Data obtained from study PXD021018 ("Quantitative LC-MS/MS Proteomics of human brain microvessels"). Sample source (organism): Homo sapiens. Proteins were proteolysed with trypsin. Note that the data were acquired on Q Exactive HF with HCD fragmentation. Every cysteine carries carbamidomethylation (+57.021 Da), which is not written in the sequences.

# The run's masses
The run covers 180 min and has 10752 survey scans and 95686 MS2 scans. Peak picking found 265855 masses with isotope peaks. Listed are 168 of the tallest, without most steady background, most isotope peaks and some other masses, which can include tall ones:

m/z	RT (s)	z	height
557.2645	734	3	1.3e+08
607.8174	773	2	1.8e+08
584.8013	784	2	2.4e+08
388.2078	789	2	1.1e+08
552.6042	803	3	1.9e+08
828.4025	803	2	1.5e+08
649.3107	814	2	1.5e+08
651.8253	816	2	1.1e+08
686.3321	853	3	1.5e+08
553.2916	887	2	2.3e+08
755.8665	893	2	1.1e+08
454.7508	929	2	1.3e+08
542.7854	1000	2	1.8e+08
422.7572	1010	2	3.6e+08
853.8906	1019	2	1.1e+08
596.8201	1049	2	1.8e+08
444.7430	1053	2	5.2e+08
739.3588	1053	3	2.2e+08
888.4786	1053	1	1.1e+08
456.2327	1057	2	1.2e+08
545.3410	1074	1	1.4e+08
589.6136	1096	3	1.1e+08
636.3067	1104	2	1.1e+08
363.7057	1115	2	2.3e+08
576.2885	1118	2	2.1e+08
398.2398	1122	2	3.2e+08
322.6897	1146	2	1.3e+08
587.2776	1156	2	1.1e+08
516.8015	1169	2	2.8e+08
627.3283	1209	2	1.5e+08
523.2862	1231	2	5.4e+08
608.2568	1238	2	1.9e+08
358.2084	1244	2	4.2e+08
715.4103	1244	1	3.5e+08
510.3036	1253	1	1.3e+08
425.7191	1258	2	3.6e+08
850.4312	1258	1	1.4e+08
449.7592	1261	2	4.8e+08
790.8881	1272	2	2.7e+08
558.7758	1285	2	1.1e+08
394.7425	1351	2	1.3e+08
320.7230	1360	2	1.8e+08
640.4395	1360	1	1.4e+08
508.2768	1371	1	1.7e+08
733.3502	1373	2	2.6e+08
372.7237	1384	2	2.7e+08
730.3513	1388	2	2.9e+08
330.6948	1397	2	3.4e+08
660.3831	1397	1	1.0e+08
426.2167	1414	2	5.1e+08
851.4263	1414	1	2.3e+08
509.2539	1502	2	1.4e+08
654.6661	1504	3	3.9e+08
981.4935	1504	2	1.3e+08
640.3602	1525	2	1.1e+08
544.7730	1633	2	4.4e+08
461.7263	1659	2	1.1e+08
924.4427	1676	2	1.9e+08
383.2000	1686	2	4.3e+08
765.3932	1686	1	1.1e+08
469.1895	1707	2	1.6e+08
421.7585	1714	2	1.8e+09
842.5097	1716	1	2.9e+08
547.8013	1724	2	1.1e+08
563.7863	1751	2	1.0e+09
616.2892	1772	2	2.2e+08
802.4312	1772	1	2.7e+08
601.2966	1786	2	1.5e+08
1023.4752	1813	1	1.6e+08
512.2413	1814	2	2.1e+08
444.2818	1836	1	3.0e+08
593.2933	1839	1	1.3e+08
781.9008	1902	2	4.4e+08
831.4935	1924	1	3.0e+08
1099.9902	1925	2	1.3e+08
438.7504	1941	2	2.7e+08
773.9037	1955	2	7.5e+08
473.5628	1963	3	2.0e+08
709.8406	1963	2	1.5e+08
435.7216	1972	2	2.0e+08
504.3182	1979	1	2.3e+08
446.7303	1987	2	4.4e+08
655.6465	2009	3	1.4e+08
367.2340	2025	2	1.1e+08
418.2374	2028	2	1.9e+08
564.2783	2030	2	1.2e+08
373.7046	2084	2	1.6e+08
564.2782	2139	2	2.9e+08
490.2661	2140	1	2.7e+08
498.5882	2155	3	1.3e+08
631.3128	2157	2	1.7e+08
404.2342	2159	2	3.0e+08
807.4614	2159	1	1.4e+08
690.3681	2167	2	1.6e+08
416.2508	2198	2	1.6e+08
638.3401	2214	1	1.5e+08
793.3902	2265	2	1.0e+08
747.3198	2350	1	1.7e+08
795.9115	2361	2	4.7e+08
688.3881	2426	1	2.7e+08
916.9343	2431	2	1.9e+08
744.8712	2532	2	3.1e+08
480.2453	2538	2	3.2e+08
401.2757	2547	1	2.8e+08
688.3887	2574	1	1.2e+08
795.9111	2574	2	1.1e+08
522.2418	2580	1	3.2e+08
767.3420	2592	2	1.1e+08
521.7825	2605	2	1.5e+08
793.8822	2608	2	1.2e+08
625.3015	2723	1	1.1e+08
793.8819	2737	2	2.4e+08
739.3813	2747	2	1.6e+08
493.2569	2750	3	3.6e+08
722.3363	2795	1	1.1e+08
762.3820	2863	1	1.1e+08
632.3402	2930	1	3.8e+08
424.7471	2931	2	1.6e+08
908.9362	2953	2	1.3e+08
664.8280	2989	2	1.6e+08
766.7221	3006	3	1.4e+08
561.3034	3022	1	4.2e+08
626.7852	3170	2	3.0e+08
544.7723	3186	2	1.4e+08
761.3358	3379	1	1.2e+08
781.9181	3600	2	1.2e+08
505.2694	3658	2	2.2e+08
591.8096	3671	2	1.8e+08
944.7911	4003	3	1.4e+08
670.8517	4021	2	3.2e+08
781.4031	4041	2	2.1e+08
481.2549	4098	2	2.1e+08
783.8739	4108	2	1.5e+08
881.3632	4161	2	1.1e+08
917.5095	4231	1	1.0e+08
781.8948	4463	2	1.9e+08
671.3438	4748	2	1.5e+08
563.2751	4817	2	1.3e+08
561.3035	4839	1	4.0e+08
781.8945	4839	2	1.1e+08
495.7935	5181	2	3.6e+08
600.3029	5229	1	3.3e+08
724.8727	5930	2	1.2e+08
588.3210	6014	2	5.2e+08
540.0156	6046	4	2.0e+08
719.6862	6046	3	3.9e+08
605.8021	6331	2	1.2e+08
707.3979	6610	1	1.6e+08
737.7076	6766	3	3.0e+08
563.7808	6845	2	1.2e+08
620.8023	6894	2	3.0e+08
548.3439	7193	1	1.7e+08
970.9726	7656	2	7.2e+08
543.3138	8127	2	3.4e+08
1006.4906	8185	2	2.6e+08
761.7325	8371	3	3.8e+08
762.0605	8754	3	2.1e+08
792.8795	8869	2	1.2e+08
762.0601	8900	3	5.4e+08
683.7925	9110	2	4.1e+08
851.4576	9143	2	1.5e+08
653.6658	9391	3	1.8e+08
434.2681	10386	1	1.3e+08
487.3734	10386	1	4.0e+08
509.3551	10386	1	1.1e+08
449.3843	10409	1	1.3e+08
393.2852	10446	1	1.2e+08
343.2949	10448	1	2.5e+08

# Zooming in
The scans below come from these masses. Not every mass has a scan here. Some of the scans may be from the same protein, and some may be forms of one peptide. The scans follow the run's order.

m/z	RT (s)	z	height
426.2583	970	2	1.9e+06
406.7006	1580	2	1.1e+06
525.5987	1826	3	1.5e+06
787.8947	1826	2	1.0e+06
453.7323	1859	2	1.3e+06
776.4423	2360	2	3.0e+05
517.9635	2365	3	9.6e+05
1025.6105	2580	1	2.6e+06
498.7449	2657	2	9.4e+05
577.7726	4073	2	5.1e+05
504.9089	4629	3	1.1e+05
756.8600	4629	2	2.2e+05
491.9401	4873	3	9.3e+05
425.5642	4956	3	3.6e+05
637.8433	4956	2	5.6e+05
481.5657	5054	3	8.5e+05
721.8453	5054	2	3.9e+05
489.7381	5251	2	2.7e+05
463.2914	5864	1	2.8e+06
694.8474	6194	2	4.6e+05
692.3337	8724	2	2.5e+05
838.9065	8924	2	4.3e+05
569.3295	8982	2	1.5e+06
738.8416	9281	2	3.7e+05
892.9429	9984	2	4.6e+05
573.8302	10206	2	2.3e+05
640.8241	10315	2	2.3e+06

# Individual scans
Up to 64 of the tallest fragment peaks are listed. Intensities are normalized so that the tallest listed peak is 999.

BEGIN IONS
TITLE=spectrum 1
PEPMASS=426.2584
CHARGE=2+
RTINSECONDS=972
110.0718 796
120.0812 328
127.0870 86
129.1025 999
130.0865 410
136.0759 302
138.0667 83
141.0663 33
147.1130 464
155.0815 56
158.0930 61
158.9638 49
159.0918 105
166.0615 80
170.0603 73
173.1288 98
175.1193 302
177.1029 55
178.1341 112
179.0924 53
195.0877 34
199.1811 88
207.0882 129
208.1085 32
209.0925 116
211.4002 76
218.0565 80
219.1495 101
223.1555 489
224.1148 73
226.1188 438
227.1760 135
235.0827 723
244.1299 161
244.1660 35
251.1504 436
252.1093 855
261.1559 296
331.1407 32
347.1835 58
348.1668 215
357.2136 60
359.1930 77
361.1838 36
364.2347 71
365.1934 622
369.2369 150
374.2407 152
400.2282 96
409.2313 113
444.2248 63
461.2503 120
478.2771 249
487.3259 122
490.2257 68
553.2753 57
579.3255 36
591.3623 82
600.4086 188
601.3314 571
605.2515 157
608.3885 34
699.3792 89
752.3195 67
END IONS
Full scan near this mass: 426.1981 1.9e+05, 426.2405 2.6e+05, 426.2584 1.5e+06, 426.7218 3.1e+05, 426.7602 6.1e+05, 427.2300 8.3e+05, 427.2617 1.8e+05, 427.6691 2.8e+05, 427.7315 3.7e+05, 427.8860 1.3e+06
Proposed peptide: NHLILNK
Probability correct: 99%
Also possible: none
Source protein: Matrin-3 (MATR3, P43243)
Matched peaks: y1-H2O = 129.10; b2 = 252.11; H immonium = 110.07; b2-NH3 = 235.08; b3 = 365.19; int HL-CO = 223.16; y1 = 147.11; int HL = 251.15; y1-NH3 = 130.09; y2 = 261.16; b4 = 478.28; b3-NH3 = 348.17; y5 = 600.41; y2-NH3 = 244.13; y3 = 374.24; y6++ = 369.24; int LI = 227.18; y4 = 487.33; b4-NH3 = 461.25; int LI-CO = 199.18; b5 = 591.36; a2 = 224.11; int HLI = 364.23; y3-NH3 = 357.21; b3-H2O = 347.18; y4++ = 244.17

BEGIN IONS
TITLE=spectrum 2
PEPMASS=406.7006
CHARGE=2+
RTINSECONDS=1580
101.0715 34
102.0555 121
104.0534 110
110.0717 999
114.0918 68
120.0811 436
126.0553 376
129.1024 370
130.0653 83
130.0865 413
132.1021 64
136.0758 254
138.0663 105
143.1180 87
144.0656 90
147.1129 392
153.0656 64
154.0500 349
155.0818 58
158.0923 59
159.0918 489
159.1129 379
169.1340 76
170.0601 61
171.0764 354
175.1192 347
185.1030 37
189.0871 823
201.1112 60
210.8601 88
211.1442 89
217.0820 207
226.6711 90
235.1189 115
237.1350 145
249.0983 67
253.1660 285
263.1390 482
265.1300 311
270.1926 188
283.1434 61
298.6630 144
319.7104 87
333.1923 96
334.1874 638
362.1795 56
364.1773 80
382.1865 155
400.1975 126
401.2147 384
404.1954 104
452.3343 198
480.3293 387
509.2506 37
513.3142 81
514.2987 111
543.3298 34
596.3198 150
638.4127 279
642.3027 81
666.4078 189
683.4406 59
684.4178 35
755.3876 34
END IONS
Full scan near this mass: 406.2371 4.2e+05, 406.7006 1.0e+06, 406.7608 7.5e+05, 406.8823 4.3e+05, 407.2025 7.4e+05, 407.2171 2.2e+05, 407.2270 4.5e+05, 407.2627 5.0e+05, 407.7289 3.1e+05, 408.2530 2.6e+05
Proposed peptide: unknown

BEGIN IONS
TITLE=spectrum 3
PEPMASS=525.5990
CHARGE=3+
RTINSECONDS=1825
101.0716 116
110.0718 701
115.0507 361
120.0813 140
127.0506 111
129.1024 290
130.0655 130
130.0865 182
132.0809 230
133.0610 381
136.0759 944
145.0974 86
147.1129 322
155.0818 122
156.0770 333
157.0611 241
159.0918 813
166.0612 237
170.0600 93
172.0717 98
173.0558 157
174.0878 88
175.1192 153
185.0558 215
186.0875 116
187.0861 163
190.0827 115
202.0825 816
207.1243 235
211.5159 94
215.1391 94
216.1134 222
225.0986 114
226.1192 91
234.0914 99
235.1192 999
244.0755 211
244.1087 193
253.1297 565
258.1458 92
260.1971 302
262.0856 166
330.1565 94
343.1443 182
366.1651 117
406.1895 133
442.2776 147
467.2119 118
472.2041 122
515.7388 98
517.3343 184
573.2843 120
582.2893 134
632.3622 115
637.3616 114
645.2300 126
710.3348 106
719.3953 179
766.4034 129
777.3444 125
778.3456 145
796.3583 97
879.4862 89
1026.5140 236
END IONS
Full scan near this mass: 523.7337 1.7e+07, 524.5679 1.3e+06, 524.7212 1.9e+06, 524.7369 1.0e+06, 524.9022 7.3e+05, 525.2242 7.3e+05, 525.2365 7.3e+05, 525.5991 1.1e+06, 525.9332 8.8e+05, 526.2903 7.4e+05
Proposed peptide: SNLPHSGYSDSAVLK
Probability correct: 99%
Also possible: none
Source protein: Matrin-3 (MATR3, P43243)
Matched peaks: Y immonium = 136.08; b2 = 202.08; H immonium = 110.07; y1 = 147.11; y2 = 260.20; y1-H2O = 129.10; y10 = 1026.51; b2-NH3 = 185.06; y5 = 517.33; y1-NH3 = 130.09; y7 = 719.40; y11++ = 582.29; y11-H2O++ = 573.28; y6 = 632.36; int SAV = 258.15; a2 = 174.09

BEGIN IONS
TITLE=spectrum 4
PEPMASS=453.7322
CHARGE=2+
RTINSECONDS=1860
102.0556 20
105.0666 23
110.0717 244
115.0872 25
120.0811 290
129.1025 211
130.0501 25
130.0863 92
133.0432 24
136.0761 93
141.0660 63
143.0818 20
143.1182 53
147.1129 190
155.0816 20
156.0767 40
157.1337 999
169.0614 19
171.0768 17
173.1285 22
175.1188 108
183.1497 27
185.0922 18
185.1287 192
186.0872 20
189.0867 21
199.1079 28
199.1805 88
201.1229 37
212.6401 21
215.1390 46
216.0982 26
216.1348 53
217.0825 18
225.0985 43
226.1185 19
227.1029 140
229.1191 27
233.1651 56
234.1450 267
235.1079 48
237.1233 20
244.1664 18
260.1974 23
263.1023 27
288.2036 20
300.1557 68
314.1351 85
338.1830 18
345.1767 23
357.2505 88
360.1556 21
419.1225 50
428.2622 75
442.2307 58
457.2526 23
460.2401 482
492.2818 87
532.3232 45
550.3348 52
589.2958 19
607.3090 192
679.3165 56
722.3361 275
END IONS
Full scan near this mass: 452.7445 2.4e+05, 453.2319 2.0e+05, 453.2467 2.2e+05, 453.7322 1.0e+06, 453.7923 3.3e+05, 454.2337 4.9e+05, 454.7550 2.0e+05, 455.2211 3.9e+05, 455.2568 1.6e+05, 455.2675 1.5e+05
Proposed peptide: AIDFPESK
Probability correct: 98%
Also possible: none
Source protein: Prolow-density lipoprotein receptor-related protein 1 (LRP1, Q07954)
Matched peaks: a2 = 157.13; y4 = 460.24; F immonium = 120.08; y6 = 722.34; y2 = 234.15; y1-H2O = 129.10; b2 = 185.13; y5 = 607.31; y1 = 147.11; int PE = 227.10; y1-NH3 = 130.09; int PES = 314.14; b3 = 300.16; y4-H2O = 442.23; y2-H2O = 216.13; int DF-CO = 235.11; int ID-CO = 201.12; int PE-CO = 199.11; int DF = 263.10; int ID = 229.12; y3-H2O = 345.18; int DFP = 360.16; int ES-CO = 189.09; E immonium = 102.06; y5-H2O = 589.30; int ES = 217.08

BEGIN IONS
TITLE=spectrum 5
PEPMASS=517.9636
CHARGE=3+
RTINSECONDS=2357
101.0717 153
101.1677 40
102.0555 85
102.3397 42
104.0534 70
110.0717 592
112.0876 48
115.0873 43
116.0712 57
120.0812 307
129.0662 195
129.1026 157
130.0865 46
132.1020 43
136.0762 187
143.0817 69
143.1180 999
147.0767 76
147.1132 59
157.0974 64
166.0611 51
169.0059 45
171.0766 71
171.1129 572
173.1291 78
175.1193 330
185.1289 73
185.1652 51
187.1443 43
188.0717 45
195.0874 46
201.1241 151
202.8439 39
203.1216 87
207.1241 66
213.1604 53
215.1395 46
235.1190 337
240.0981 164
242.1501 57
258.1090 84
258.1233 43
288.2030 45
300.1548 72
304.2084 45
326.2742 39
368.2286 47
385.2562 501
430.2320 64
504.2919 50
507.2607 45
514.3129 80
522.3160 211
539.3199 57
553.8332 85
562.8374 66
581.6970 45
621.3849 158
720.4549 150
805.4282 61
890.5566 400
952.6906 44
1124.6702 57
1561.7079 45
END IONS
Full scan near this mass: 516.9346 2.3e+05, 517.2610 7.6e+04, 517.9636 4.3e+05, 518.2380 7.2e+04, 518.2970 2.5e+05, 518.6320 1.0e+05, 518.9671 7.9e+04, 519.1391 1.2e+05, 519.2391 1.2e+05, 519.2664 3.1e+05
Proposed peptide: GLEQPHGLVVHPLR
Probability correct: 99%
Also possible: none
Source protein: Prolow-density lipoprotein receptor-related protein 1 (LRP1, Q07954)
Matched peaks: a2 = 143.12; H immonium = 110.07; b2 = 171.11; y3 = 385.26; y8 = 890.56; int PH = 235.12; y1 = 175.12; y4 = 522.32; int EQ-H2O = 240.10; y5 = 621.38; Q immonium = 101.07; y6 = 720.45; E immonium = 102.06; int EQ = 258.11; y9++ = 514.31; b3 = 300.15; int PH-CO = 207.12; y10++ = 562.84; y10 = 1124.67; int LV = 213.16; int LV-CO = 185.17; int PHGLV = 504.29; R-NH3 immonium = 112.09; y3-NH3 = 368.23; int HG = 195.09; y2 = 288.20; b5-H2O = 507.26

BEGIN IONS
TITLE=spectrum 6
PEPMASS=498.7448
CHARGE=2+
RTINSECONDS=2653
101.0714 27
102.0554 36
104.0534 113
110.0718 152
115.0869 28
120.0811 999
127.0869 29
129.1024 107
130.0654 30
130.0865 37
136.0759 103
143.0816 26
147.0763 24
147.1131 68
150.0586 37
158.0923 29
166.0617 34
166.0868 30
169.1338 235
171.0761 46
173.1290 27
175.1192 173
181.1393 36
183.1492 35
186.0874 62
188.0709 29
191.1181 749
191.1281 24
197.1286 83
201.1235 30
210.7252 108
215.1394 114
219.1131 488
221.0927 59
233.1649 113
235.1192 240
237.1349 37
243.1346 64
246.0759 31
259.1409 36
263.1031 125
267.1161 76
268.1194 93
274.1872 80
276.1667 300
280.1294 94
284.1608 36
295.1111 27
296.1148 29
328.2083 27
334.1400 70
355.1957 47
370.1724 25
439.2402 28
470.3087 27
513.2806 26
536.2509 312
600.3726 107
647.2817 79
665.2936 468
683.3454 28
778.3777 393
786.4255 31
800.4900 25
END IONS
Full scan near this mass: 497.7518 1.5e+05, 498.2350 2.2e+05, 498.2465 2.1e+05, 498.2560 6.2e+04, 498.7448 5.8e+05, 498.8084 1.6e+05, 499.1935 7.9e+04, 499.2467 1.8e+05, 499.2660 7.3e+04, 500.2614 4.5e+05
Proposed peptide: AFIEMETR
Probability correct: 99%
Also possible: none
Source protein: Matrin-3 (MATR3, P43243)
Matched peaks: F immonium = 120.08; a2 = 191.12; b2 = 219.11; y5 = 665.29; y6 = 778.38; y4 = 536.25; y2 = 276.17; y1 = 175.12; int IE-CO = 215.14; M immonium = 104.05; y5-H2O = 647.28; int IE = 243.13; E immonium = 102.06; y2-NH3 = 259.14; y1-NH3 = 158.09

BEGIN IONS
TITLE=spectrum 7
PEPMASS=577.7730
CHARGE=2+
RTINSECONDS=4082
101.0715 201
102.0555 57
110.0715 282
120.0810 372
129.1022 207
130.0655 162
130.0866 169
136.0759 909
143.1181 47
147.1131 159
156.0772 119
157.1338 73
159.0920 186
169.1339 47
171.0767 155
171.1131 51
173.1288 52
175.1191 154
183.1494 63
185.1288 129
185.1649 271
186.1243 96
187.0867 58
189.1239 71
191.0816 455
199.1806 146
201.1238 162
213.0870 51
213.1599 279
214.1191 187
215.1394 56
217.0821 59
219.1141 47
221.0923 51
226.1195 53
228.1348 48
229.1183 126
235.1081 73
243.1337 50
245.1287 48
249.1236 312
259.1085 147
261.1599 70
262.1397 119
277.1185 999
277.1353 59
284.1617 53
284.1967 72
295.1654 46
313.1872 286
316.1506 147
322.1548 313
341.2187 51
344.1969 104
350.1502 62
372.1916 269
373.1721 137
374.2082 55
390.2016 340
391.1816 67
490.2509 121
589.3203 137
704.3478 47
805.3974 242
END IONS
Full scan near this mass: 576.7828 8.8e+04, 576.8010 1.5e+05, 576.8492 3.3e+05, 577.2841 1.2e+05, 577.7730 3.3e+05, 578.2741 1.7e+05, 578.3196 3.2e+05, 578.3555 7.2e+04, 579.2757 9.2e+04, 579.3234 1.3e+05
Proposed peptide: YWTDVVEDK
Probability correct: 99%
Also possible: none
Source protein: Prolow-density lipoprotein receptor-related protein 1 (LRP1, Q07954)
Matched peaks: Y immonium = 136.08; a2 = 322.15; y7 = 805.40; y1-H2O = 129.10; W immonium = 159.09; y1-NH3 = 130.09; y1 = 147.11; int TDV = 316.15; y5 = 589.32; y3-H2O = 373.17; y4 = 490.25; y2 = 262.14; y3 = 391.18; b2 = 350.15; E immonium = 102.06; y6 = 704.35; y5++ = 295.17

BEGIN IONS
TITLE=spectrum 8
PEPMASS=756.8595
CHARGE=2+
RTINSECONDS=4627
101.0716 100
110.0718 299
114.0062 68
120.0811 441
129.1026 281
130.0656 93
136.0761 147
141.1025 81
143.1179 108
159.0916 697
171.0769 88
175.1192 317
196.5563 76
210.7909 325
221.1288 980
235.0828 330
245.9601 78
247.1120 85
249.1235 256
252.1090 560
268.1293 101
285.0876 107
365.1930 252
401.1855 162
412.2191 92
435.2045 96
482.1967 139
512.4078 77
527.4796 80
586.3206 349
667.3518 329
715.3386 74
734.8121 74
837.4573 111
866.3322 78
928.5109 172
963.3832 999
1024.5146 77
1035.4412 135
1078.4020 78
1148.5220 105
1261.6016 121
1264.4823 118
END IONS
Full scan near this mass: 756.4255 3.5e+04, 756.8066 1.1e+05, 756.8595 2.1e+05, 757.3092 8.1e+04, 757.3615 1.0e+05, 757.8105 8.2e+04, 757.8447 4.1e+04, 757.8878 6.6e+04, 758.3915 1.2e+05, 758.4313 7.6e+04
Proposed peptide: NHLIEEINDEMR
Probability correct: 90%
Also possible: none
Source protein: Protein mono-ADP-ribosyltransferase PARP14 (PARP14, Q460N5)
Matched peaks: b2 = 252.11; b2-NH3 = 235.08; y1 = 175.12; H immonium = 110.07; b3 = 365.19; y8 = 1035.44; y10 = 1261.60; y9 = 1148.52; y3 = 435.20

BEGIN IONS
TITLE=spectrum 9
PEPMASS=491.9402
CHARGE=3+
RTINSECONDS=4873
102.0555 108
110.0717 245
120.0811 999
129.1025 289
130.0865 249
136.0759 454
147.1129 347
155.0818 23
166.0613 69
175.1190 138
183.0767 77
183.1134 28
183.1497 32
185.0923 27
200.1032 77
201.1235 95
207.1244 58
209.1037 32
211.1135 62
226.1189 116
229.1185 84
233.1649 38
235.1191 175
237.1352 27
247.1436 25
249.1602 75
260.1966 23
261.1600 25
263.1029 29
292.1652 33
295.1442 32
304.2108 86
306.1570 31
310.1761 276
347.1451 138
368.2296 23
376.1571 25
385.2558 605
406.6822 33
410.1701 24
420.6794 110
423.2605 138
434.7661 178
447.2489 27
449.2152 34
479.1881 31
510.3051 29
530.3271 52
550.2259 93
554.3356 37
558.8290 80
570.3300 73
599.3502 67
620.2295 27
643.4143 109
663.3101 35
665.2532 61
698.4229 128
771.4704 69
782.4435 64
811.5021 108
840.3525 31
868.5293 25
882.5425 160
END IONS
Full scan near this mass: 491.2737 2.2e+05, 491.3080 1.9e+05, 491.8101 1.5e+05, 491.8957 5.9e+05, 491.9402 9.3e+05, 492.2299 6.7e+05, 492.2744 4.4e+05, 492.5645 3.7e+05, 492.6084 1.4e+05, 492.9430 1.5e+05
Proposed peptide: IDEPHAIVVDPLR
Probability correct: 99%
Also possible: none
Source protein: Prolow-density lipoprotein receptor-related protein 1 (LRP1, Q07954)
Matched peaks: y3 = 385.26; H immonium = 110.07; y8 = 882.54; y1 = 175.12; y6 = 698.42; y7 = 811.50; E immonium = 102.06; a2 = 201.12; b2 = 229.12; y10++ = 558.83; y5 = 599.35; b6 = 663.31; int PHA = 306.16; int DEPH = 479.19; y9++ = 510.31; y3-NH3 = 368.23

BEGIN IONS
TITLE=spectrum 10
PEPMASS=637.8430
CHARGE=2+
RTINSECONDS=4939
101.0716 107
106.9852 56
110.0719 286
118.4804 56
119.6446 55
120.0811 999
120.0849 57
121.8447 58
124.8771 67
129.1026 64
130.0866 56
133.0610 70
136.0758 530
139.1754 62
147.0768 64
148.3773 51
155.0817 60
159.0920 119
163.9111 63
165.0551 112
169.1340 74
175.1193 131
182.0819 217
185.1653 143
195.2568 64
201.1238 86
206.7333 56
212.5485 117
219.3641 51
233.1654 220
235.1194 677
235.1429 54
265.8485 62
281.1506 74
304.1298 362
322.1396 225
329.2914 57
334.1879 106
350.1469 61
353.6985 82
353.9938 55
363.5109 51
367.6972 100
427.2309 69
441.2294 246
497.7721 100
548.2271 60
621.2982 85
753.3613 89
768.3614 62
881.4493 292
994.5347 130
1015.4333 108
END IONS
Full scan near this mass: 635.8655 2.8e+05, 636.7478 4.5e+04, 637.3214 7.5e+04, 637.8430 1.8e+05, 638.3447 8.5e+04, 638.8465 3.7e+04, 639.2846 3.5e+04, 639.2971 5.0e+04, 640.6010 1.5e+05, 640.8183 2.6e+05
Proposed peptide: KPEHELFLVY
Probability correct: 98%
Also possible: none
Source protein: Prolow-density lipoprotein receptor-related protein 1 (LRP1, Q07954)
Matched peaks: F immonium = 120.08; Y immonium = 136.08; b7 = 881.45; H immonium = 110.07; b7++ = 441.23; y1 = 182.08; b8 = 994.53; b8++ = 497.77; b6++ = 367.70; int PEHELF = 753.36; b5 = 621.30; y2 = 281.15

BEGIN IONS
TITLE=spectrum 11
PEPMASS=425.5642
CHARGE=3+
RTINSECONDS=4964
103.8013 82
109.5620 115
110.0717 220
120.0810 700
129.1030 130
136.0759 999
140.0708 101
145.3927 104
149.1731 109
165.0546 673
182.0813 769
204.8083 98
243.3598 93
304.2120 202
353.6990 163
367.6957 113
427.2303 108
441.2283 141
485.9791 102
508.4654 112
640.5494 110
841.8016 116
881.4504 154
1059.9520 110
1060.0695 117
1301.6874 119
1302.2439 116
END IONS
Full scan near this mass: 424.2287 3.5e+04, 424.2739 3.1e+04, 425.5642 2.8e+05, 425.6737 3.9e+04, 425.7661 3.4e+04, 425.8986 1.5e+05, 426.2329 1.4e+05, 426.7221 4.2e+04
Same neutral mass as scan 10, in a different charge state and at about the same time. The peaks in common include scan 10's b6++, b7, b7++ and y1.
Proposed peptide: KPEHELFLVY
Probability correct: 80%
Also possible: other, 20%
Source protein: Prolow-density lipoprotein receptor-related protein 1 (LRP1, Q07954), if the peptide is right
Matched peaks: Y immonium = 136.08; y1 = 182.08; F immonium = 120.08; H immonium = 110.07; b7 = 881.45; b7++ = 441.23; b6++ = 367.70

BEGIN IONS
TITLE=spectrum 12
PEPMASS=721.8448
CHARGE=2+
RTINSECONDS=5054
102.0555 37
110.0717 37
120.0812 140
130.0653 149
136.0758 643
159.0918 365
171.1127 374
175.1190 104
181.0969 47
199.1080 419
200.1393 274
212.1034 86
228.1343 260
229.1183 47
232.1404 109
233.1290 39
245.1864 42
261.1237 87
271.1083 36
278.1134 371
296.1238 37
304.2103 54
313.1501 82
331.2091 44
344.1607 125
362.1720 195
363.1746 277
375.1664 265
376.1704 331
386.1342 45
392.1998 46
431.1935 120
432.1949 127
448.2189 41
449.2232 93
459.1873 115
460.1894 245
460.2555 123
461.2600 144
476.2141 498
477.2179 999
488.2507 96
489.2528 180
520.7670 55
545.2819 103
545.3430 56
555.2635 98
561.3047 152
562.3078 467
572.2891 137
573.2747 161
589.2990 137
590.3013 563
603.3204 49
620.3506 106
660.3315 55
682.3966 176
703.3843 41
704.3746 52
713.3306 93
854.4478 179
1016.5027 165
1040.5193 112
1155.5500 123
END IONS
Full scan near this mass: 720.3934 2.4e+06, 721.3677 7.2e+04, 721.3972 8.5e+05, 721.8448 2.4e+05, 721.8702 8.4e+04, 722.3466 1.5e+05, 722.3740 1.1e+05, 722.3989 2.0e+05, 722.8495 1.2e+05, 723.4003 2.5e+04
Proposed peptide: WTDWGDHSLIGR
Probability correct: 90%
Also possible: none
Source protein: Prolow-density lipoprotein receptor-related protein 1 (LRP1, Q07954)
Matched peaks: W immonium = 159.09; a3 = 375.17; y8 = 854.45; y6 = 682.40; y10 = 1155.55; y9 = 1040.52; y2 = 232.14; y1 = 175.12; parent-NH3++ = 713.33; y5 = 545.34; y9++ = 520.77; H immonium = 110.07

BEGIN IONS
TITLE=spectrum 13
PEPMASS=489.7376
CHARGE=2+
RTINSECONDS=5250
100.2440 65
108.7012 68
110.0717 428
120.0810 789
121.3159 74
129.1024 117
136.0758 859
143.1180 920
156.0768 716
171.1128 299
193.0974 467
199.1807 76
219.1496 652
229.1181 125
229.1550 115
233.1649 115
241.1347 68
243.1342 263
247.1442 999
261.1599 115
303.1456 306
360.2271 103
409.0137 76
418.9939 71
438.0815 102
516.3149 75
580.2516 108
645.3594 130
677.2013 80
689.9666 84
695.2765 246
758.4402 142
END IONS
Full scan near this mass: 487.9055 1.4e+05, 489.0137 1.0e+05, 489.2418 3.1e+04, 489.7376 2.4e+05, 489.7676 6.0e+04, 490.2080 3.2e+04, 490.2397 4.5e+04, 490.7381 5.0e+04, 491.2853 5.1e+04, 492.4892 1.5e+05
Proposed peptide: GLIDYNFH
Probability correct: 99%
Also possible: none
Source protein: Ras-related GTP-binding protein C (RRAGC, Q9HB90) (or a close relative)
Matched peaks: a2 = 143.12; Y immonium = 136.08; F immonium = 120.08; y1 = 156.08; H immonium = 110.07; y2 = 303.15; b2 = 171.11; y5 = 695.28; int ID = 229.12; y4 = 580.25

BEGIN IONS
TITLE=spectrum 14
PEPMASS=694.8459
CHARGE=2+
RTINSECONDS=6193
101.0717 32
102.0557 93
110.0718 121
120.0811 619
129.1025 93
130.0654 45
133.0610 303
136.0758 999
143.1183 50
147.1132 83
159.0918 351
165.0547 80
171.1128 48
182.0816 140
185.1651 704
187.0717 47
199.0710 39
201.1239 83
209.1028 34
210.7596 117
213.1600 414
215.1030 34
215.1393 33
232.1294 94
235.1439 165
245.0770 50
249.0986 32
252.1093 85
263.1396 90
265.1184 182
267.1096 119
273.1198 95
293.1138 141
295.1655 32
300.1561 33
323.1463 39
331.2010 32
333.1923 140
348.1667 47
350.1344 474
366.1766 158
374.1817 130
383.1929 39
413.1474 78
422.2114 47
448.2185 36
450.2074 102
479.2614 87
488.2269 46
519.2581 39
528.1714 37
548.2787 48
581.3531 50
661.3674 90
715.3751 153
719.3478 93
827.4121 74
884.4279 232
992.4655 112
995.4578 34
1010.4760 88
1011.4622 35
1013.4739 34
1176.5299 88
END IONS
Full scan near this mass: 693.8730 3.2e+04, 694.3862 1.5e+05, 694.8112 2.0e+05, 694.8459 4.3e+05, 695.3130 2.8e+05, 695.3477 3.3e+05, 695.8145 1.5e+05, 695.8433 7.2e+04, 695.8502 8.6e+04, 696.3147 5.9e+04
Proposed peptide: IVYEGPELNHAF
Probability correct: 99%
Also possible: none
Source protein: Prolow-density lipoprotein receptor-related protein 1 (LRP1, Q07954)
Matched peaks: Y immonium = 136.08; a2 = 185.17; F immonium = 120.08; int YEG = 350.13; b2 = 213.16; y8 = 884.43; int YE-CO = 265.12; int VY-CO = 235.14; int YE = 293.11; y3 = 374.18; H immonium = 110.07; E immonium = 102.06; int VY = 263.14; y10 = 1176.53; int NH = 252.11; y7 = 827.41; int EG = 187.07; y4 = 488.23; int NHA = 323.15; y9 = 1013.47; int HA = 209.10; y9-H2O = 995.46

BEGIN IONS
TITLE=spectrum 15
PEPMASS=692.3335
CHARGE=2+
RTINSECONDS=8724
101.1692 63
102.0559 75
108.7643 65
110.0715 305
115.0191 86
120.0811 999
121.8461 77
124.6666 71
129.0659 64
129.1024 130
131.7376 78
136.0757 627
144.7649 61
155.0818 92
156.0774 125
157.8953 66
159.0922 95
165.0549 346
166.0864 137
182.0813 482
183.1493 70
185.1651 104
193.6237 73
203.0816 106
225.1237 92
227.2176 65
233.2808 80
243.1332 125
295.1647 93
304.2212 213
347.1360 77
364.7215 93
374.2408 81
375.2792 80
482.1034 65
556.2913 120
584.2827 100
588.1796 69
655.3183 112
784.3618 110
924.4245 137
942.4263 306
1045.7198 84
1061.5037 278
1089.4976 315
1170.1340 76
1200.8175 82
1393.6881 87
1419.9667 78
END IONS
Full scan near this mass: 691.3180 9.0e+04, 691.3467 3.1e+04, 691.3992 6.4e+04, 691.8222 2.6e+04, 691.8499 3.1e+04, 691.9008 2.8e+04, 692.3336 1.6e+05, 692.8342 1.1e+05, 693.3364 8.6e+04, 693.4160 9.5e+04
Proposed peptide: ALDFHAETGFIY
Probability correct: 99%
Also possible: none
Source protein: Prolow-density lipoprotein receptor-related protein 1 (LRP1, Q07954)
Matched peaks: F immonium = 120.08; Y immonium = 136.08; y1 = 182.08; b10 = 1089.50; b9 = 942.43; H immonium = 110.07; a10 = 1061.50; b9-H2O = 924.42; b6 = 655.32; b7 = 784.36; b5 = 584.28; y2 = 295.16; E immonium = 102.06

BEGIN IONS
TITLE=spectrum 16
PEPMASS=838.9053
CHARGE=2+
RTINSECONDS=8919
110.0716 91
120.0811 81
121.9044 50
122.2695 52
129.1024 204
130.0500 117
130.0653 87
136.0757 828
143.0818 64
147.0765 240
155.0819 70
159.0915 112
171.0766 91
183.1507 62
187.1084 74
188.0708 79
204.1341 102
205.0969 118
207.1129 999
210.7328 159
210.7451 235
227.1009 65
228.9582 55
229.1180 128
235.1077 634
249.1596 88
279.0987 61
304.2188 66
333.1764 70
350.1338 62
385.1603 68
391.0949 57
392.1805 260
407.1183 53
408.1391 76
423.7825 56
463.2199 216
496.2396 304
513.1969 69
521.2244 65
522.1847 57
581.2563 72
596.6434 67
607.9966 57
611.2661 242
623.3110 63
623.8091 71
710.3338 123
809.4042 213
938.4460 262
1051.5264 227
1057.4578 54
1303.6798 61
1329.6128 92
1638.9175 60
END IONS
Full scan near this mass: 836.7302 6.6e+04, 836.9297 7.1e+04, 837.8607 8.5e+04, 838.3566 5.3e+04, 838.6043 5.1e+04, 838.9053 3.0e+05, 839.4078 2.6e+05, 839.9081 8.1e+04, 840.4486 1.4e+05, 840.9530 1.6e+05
Proposed peptide: AYLDYIEVVDYEGK
Probability correct: 99%
Also possible: none
Source protein: Prolow-density lipoprotein receptor-related protein 1 (LRP1, Q07954)
Matched peaks: a2 = 207.11; Y immonium = 136.08; b2 = 235.11; y4 = 496.24; y8 = 938.45; int YLD = 392.18; y5 = 611.27; y9 = 1051.53; b4 = 463.22; y7 = 809.40; y1-H2O = 129.10; int LD = 229.12; y6 = 710.33; y2 = 204.13; y11 = 1329.61; int DYE = 408.14; y2-NH3 = 187.11; y3 = 333.18; int DYIE = 521.22; int YEG = 350.13; int DY = 279.10

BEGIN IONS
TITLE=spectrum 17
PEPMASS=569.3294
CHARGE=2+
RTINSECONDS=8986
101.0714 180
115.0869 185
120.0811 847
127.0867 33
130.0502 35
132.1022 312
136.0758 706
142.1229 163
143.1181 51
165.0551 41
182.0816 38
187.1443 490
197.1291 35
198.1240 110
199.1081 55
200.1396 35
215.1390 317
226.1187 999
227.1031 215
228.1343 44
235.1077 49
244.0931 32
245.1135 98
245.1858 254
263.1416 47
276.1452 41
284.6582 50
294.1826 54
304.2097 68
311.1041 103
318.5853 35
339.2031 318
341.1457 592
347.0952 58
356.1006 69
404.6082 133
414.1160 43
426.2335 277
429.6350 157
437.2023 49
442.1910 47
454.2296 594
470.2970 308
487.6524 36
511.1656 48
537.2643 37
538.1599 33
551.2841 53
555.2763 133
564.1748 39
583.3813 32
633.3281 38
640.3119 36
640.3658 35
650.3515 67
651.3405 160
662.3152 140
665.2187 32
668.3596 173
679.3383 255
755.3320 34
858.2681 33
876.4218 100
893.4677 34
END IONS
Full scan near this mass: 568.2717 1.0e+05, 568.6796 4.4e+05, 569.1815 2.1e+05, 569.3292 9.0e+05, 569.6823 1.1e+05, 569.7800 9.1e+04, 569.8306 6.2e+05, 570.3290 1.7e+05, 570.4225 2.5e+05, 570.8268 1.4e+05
Proposed peptide: ITPENLPQIL
Probability correct: 99%
Also possible: none
Source protein: Matrin-3 (MATR3, P43243)
Matched peaks: int PENL = 454.23; int PEN = 341.15; a2 = 187.14; int LPQ = 339.20; b2 = 215.14; y1 = 132.10; y4 = 470.30; int PENLPQ = 679.34; y2 = 245.19; Q immonium = 101.07; b6 = 668.36; b6-NH3 = 651.34; b5 = 555.28; b6-H2O = 650.35; b3-H2O = 294.18; int PENLP = 551.28; int TPEN = 442.19; b5-H2O = 537.26; b2-H2O = 197.13; a6 = 640.37; b8 = 893.47; y5 = 583.38

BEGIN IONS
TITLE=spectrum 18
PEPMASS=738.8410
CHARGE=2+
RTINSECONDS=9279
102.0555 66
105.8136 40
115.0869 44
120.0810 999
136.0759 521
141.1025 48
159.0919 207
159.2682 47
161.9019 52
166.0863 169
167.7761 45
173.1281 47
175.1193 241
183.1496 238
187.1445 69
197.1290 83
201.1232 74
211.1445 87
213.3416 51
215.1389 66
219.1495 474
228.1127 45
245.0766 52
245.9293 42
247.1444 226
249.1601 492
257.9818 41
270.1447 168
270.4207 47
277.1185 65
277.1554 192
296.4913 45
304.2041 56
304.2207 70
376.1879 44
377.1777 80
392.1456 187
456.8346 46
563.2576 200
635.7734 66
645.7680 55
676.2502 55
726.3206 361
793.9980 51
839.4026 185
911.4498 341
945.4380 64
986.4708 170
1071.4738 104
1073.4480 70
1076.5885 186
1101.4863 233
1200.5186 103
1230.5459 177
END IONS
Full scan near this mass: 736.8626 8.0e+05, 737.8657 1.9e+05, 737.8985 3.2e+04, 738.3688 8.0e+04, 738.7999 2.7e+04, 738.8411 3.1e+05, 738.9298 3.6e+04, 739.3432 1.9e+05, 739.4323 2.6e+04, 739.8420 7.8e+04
Proposed peptide: VFEDFIYWSDR
Probability correct: 99%
Also possible: none
Source protein: Prolow-density lipoprotein receptor-related protein 1 (LRP1, Q07954)
Matched peaks: F immonium = 120.08; Y immonium = 136.08; int IY-CO = 249.16; a2 = 219.15; y5 = 726.32; y1 = 175.12; y8 = 1101.49; b2 = 247.14; W immonium = 159.09; y4 = 563.26; int IY = 277.16; int FED = 392.15; y6 = 839.40; y9 = 1230.55; y7 = 986.47; y3 = 377.18; E immonium = 102.06; int FE = 277.12; int ED = 245.08; b3 = 376.19

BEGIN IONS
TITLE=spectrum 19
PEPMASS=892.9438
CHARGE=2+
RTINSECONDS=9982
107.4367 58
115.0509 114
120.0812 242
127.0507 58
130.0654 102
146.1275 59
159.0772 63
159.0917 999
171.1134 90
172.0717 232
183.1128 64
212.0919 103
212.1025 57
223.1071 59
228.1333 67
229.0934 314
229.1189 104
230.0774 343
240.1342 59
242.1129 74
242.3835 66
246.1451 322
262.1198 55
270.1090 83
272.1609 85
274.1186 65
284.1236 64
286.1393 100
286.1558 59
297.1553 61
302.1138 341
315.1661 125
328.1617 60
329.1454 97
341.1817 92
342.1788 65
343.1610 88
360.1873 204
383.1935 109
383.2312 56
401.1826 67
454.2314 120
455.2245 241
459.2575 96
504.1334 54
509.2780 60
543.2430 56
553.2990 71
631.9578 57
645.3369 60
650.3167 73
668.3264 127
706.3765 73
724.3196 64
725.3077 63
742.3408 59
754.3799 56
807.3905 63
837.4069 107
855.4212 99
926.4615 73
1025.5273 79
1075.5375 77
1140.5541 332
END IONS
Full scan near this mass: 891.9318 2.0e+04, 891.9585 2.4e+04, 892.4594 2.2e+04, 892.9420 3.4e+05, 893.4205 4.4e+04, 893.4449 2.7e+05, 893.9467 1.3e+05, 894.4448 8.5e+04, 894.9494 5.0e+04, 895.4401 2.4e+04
Proposed peptide: TGLSNPDGLAVDWVGGNL
Probability correct: 99%
Also possible: none
Source protein: Prolow-density lipoprotein receptor-related protein 1 (LRP1, Q07954)
Matched peaks: W immonium = 159.09; int DW = 302.11; b12 = 1140.55; y2 = 246.15; int GGN = 229.09; b5-H2O = 455.22; int GN = 172.07; y4 = 360.19; int LSN = 315.17; int PDGLA = 454.23; int GG = 115.05; int PDGL = 383.19; b9-H2O = 837.41; y2-NH3 = 229.12; y3-NH3 = 286.14; b9 = 855.42; y5 = 459.26; b4-H2O = 341.18; int GL = 171.11; y4-NH3 = 343.16; b3 = 272.16; int PDG = 270.11; b11 = 1025.53; b10 = 926.46; int PDGLAV = 553.30; int VDW = 401.18; y2-H2O = 228.13; int DW-CO = 274.12; y4-H2O = 342.18; b8-NH3 = 725.31; b2 = 159.08; int LSN-H2O = 297.16; int VGGN = 328.16; y6 = 645.34; b8 = 742.34; int WV = 286.16; int NP = 212.10

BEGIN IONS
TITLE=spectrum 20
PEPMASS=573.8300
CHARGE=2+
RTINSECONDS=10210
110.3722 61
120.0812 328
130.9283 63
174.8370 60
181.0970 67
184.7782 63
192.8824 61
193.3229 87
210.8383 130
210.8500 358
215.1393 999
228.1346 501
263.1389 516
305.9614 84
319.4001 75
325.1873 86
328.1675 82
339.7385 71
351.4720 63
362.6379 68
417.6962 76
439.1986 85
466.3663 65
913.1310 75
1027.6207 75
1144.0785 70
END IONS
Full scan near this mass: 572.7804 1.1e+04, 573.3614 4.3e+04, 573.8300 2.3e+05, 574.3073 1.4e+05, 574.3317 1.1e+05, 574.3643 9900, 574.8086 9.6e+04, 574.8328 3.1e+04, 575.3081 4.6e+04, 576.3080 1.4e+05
Proposed peptide: not identified

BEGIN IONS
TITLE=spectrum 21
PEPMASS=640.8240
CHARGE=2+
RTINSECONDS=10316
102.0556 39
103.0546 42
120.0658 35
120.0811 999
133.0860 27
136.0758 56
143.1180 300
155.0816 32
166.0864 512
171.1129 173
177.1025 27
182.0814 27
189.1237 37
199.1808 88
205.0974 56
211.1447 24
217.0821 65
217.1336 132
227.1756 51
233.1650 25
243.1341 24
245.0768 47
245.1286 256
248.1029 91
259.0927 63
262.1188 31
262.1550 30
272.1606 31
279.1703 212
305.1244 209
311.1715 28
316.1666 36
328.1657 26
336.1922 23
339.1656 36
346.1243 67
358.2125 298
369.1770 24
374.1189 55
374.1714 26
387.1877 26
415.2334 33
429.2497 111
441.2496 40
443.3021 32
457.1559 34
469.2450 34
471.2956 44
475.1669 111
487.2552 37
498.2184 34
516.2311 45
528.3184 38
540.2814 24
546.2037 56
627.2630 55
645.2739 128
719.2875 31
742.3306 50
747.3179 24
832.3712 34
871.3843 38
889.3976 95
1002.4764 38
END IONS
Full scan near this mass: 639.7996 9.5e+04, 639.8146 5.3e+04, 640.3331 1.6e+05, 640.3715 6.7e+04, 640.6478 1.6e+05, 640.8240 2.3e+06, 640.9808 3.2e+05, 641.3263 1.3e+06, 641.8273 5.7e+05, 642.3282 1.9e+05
Proposed peptide: AVTDEEPFLIF
Probability correct: 99%
Also possible: none
Source protein: Prolow-density lipoprotein receptor-related protein 1 (LRP1, Q07954)
Matched peaks: F immonium = 120.08; y1 = 166.09; a2 = 143.12; int PFL = 358.21; int PF = 245.13; y2 = 279.17; b2 = 171.11; int PF-CO = 217.13; b6 = 645.27; int TDEE = 475.17; b8 = 889.40; int LI-CO = 199.18; int TDE = 346.12; int TD = 217.08; int EE = 259.09; b6-H2O = 627.26; int DEE = 374.12; int LI = 227.18; b7 = 742.33; int DE = 245.08; b5 = 516.23; int PFLI = 471.30; E immonium = 102.06; b8-H2O = 871.38; b9 = 1002.48; int EPFL = 487.26; b5-H2O = 498.22; b3 = 272.16; int EPF = 374.17; b4 = 387.19; b4-H2O = 369.18

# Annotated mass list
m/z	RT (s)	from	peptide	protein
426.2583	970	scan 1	NHLILNK	MATR3
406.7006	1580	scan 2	unknown	-
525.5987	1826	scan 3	SNLPHSGYSDSAVLK	MATR3
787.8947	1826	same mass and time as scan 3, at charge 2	SNLPHSGYSDSAVLK	MATR3
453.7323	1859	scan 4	AIDFPESK	LRP1
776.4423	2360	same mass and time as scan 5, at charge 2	GLEQPHGLVVHPLR	LRP1
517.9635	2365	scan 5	GLEQPHGLVVHPLR	LRP1
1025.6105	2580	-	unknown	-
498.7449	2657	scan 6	AFIEMETR	MATR3
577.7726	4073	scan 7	YWTDVVEDK	LRP1
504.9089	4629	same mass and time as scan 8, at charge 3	NHLIEEINDEMR	PARP14
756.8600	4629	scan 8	NHLIEEINDEMR	PARP14
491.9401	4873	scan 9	IDEPHAIVVDPLR	LRP1
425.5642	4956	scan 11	KPEHELFLVY (uncertain)	LRP1, if the peptide is right
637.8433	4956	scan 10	KPEHELFLVY	LRP1
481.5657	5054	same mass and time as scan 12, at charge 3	WTDWGDHSLIGR	LRP1
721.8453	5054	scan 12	WTDWGDHSLIGR	LRP1
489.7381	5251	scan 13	GLIDYNFH	RRAGC (or a close relative)
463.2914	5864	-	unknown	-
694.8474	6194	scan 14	IVYEGPELNHAF	LRP1
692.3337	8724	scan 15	ALDFHAETGFIY	LRP1
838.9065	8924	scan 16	AYLDYIEVVDYEGK	LRP1
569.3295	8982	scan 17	ITPENLPQIL	MATR3
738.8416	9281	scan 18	VFEDFIYWSDR	LRP1
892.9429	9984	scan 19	TGLSNPDGLAVDWVGGNL	LRP1
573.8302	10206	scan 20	unknown	-
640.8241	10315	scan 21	AVTDEEPFLIF	LRP1

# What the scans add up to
- Scans 1, 3, 6 and 17: 4 peptides of Matrin-3 (MATR3, P43243). These scans cover residues 133-142, 427-433, 501-515 and 535-542 of its 847 residues.
- Scans 4, 5, 7, 9, 10, 12, 14, 15, 16, 18, 19 and 21: 12 peptides of Prolow-density lipoprotein receptor-related protein 1 (LRP1, Q07954). These scans cover residues 386-399, 521-530, 563-574, 735-746, 1312-1320, 1700-1713, 1748-1755, 2103-2113, 3023-3033, 3099-3116, 3161-3172 and 4000-4012 of its 4544 residues. Scan 11 may belong here too.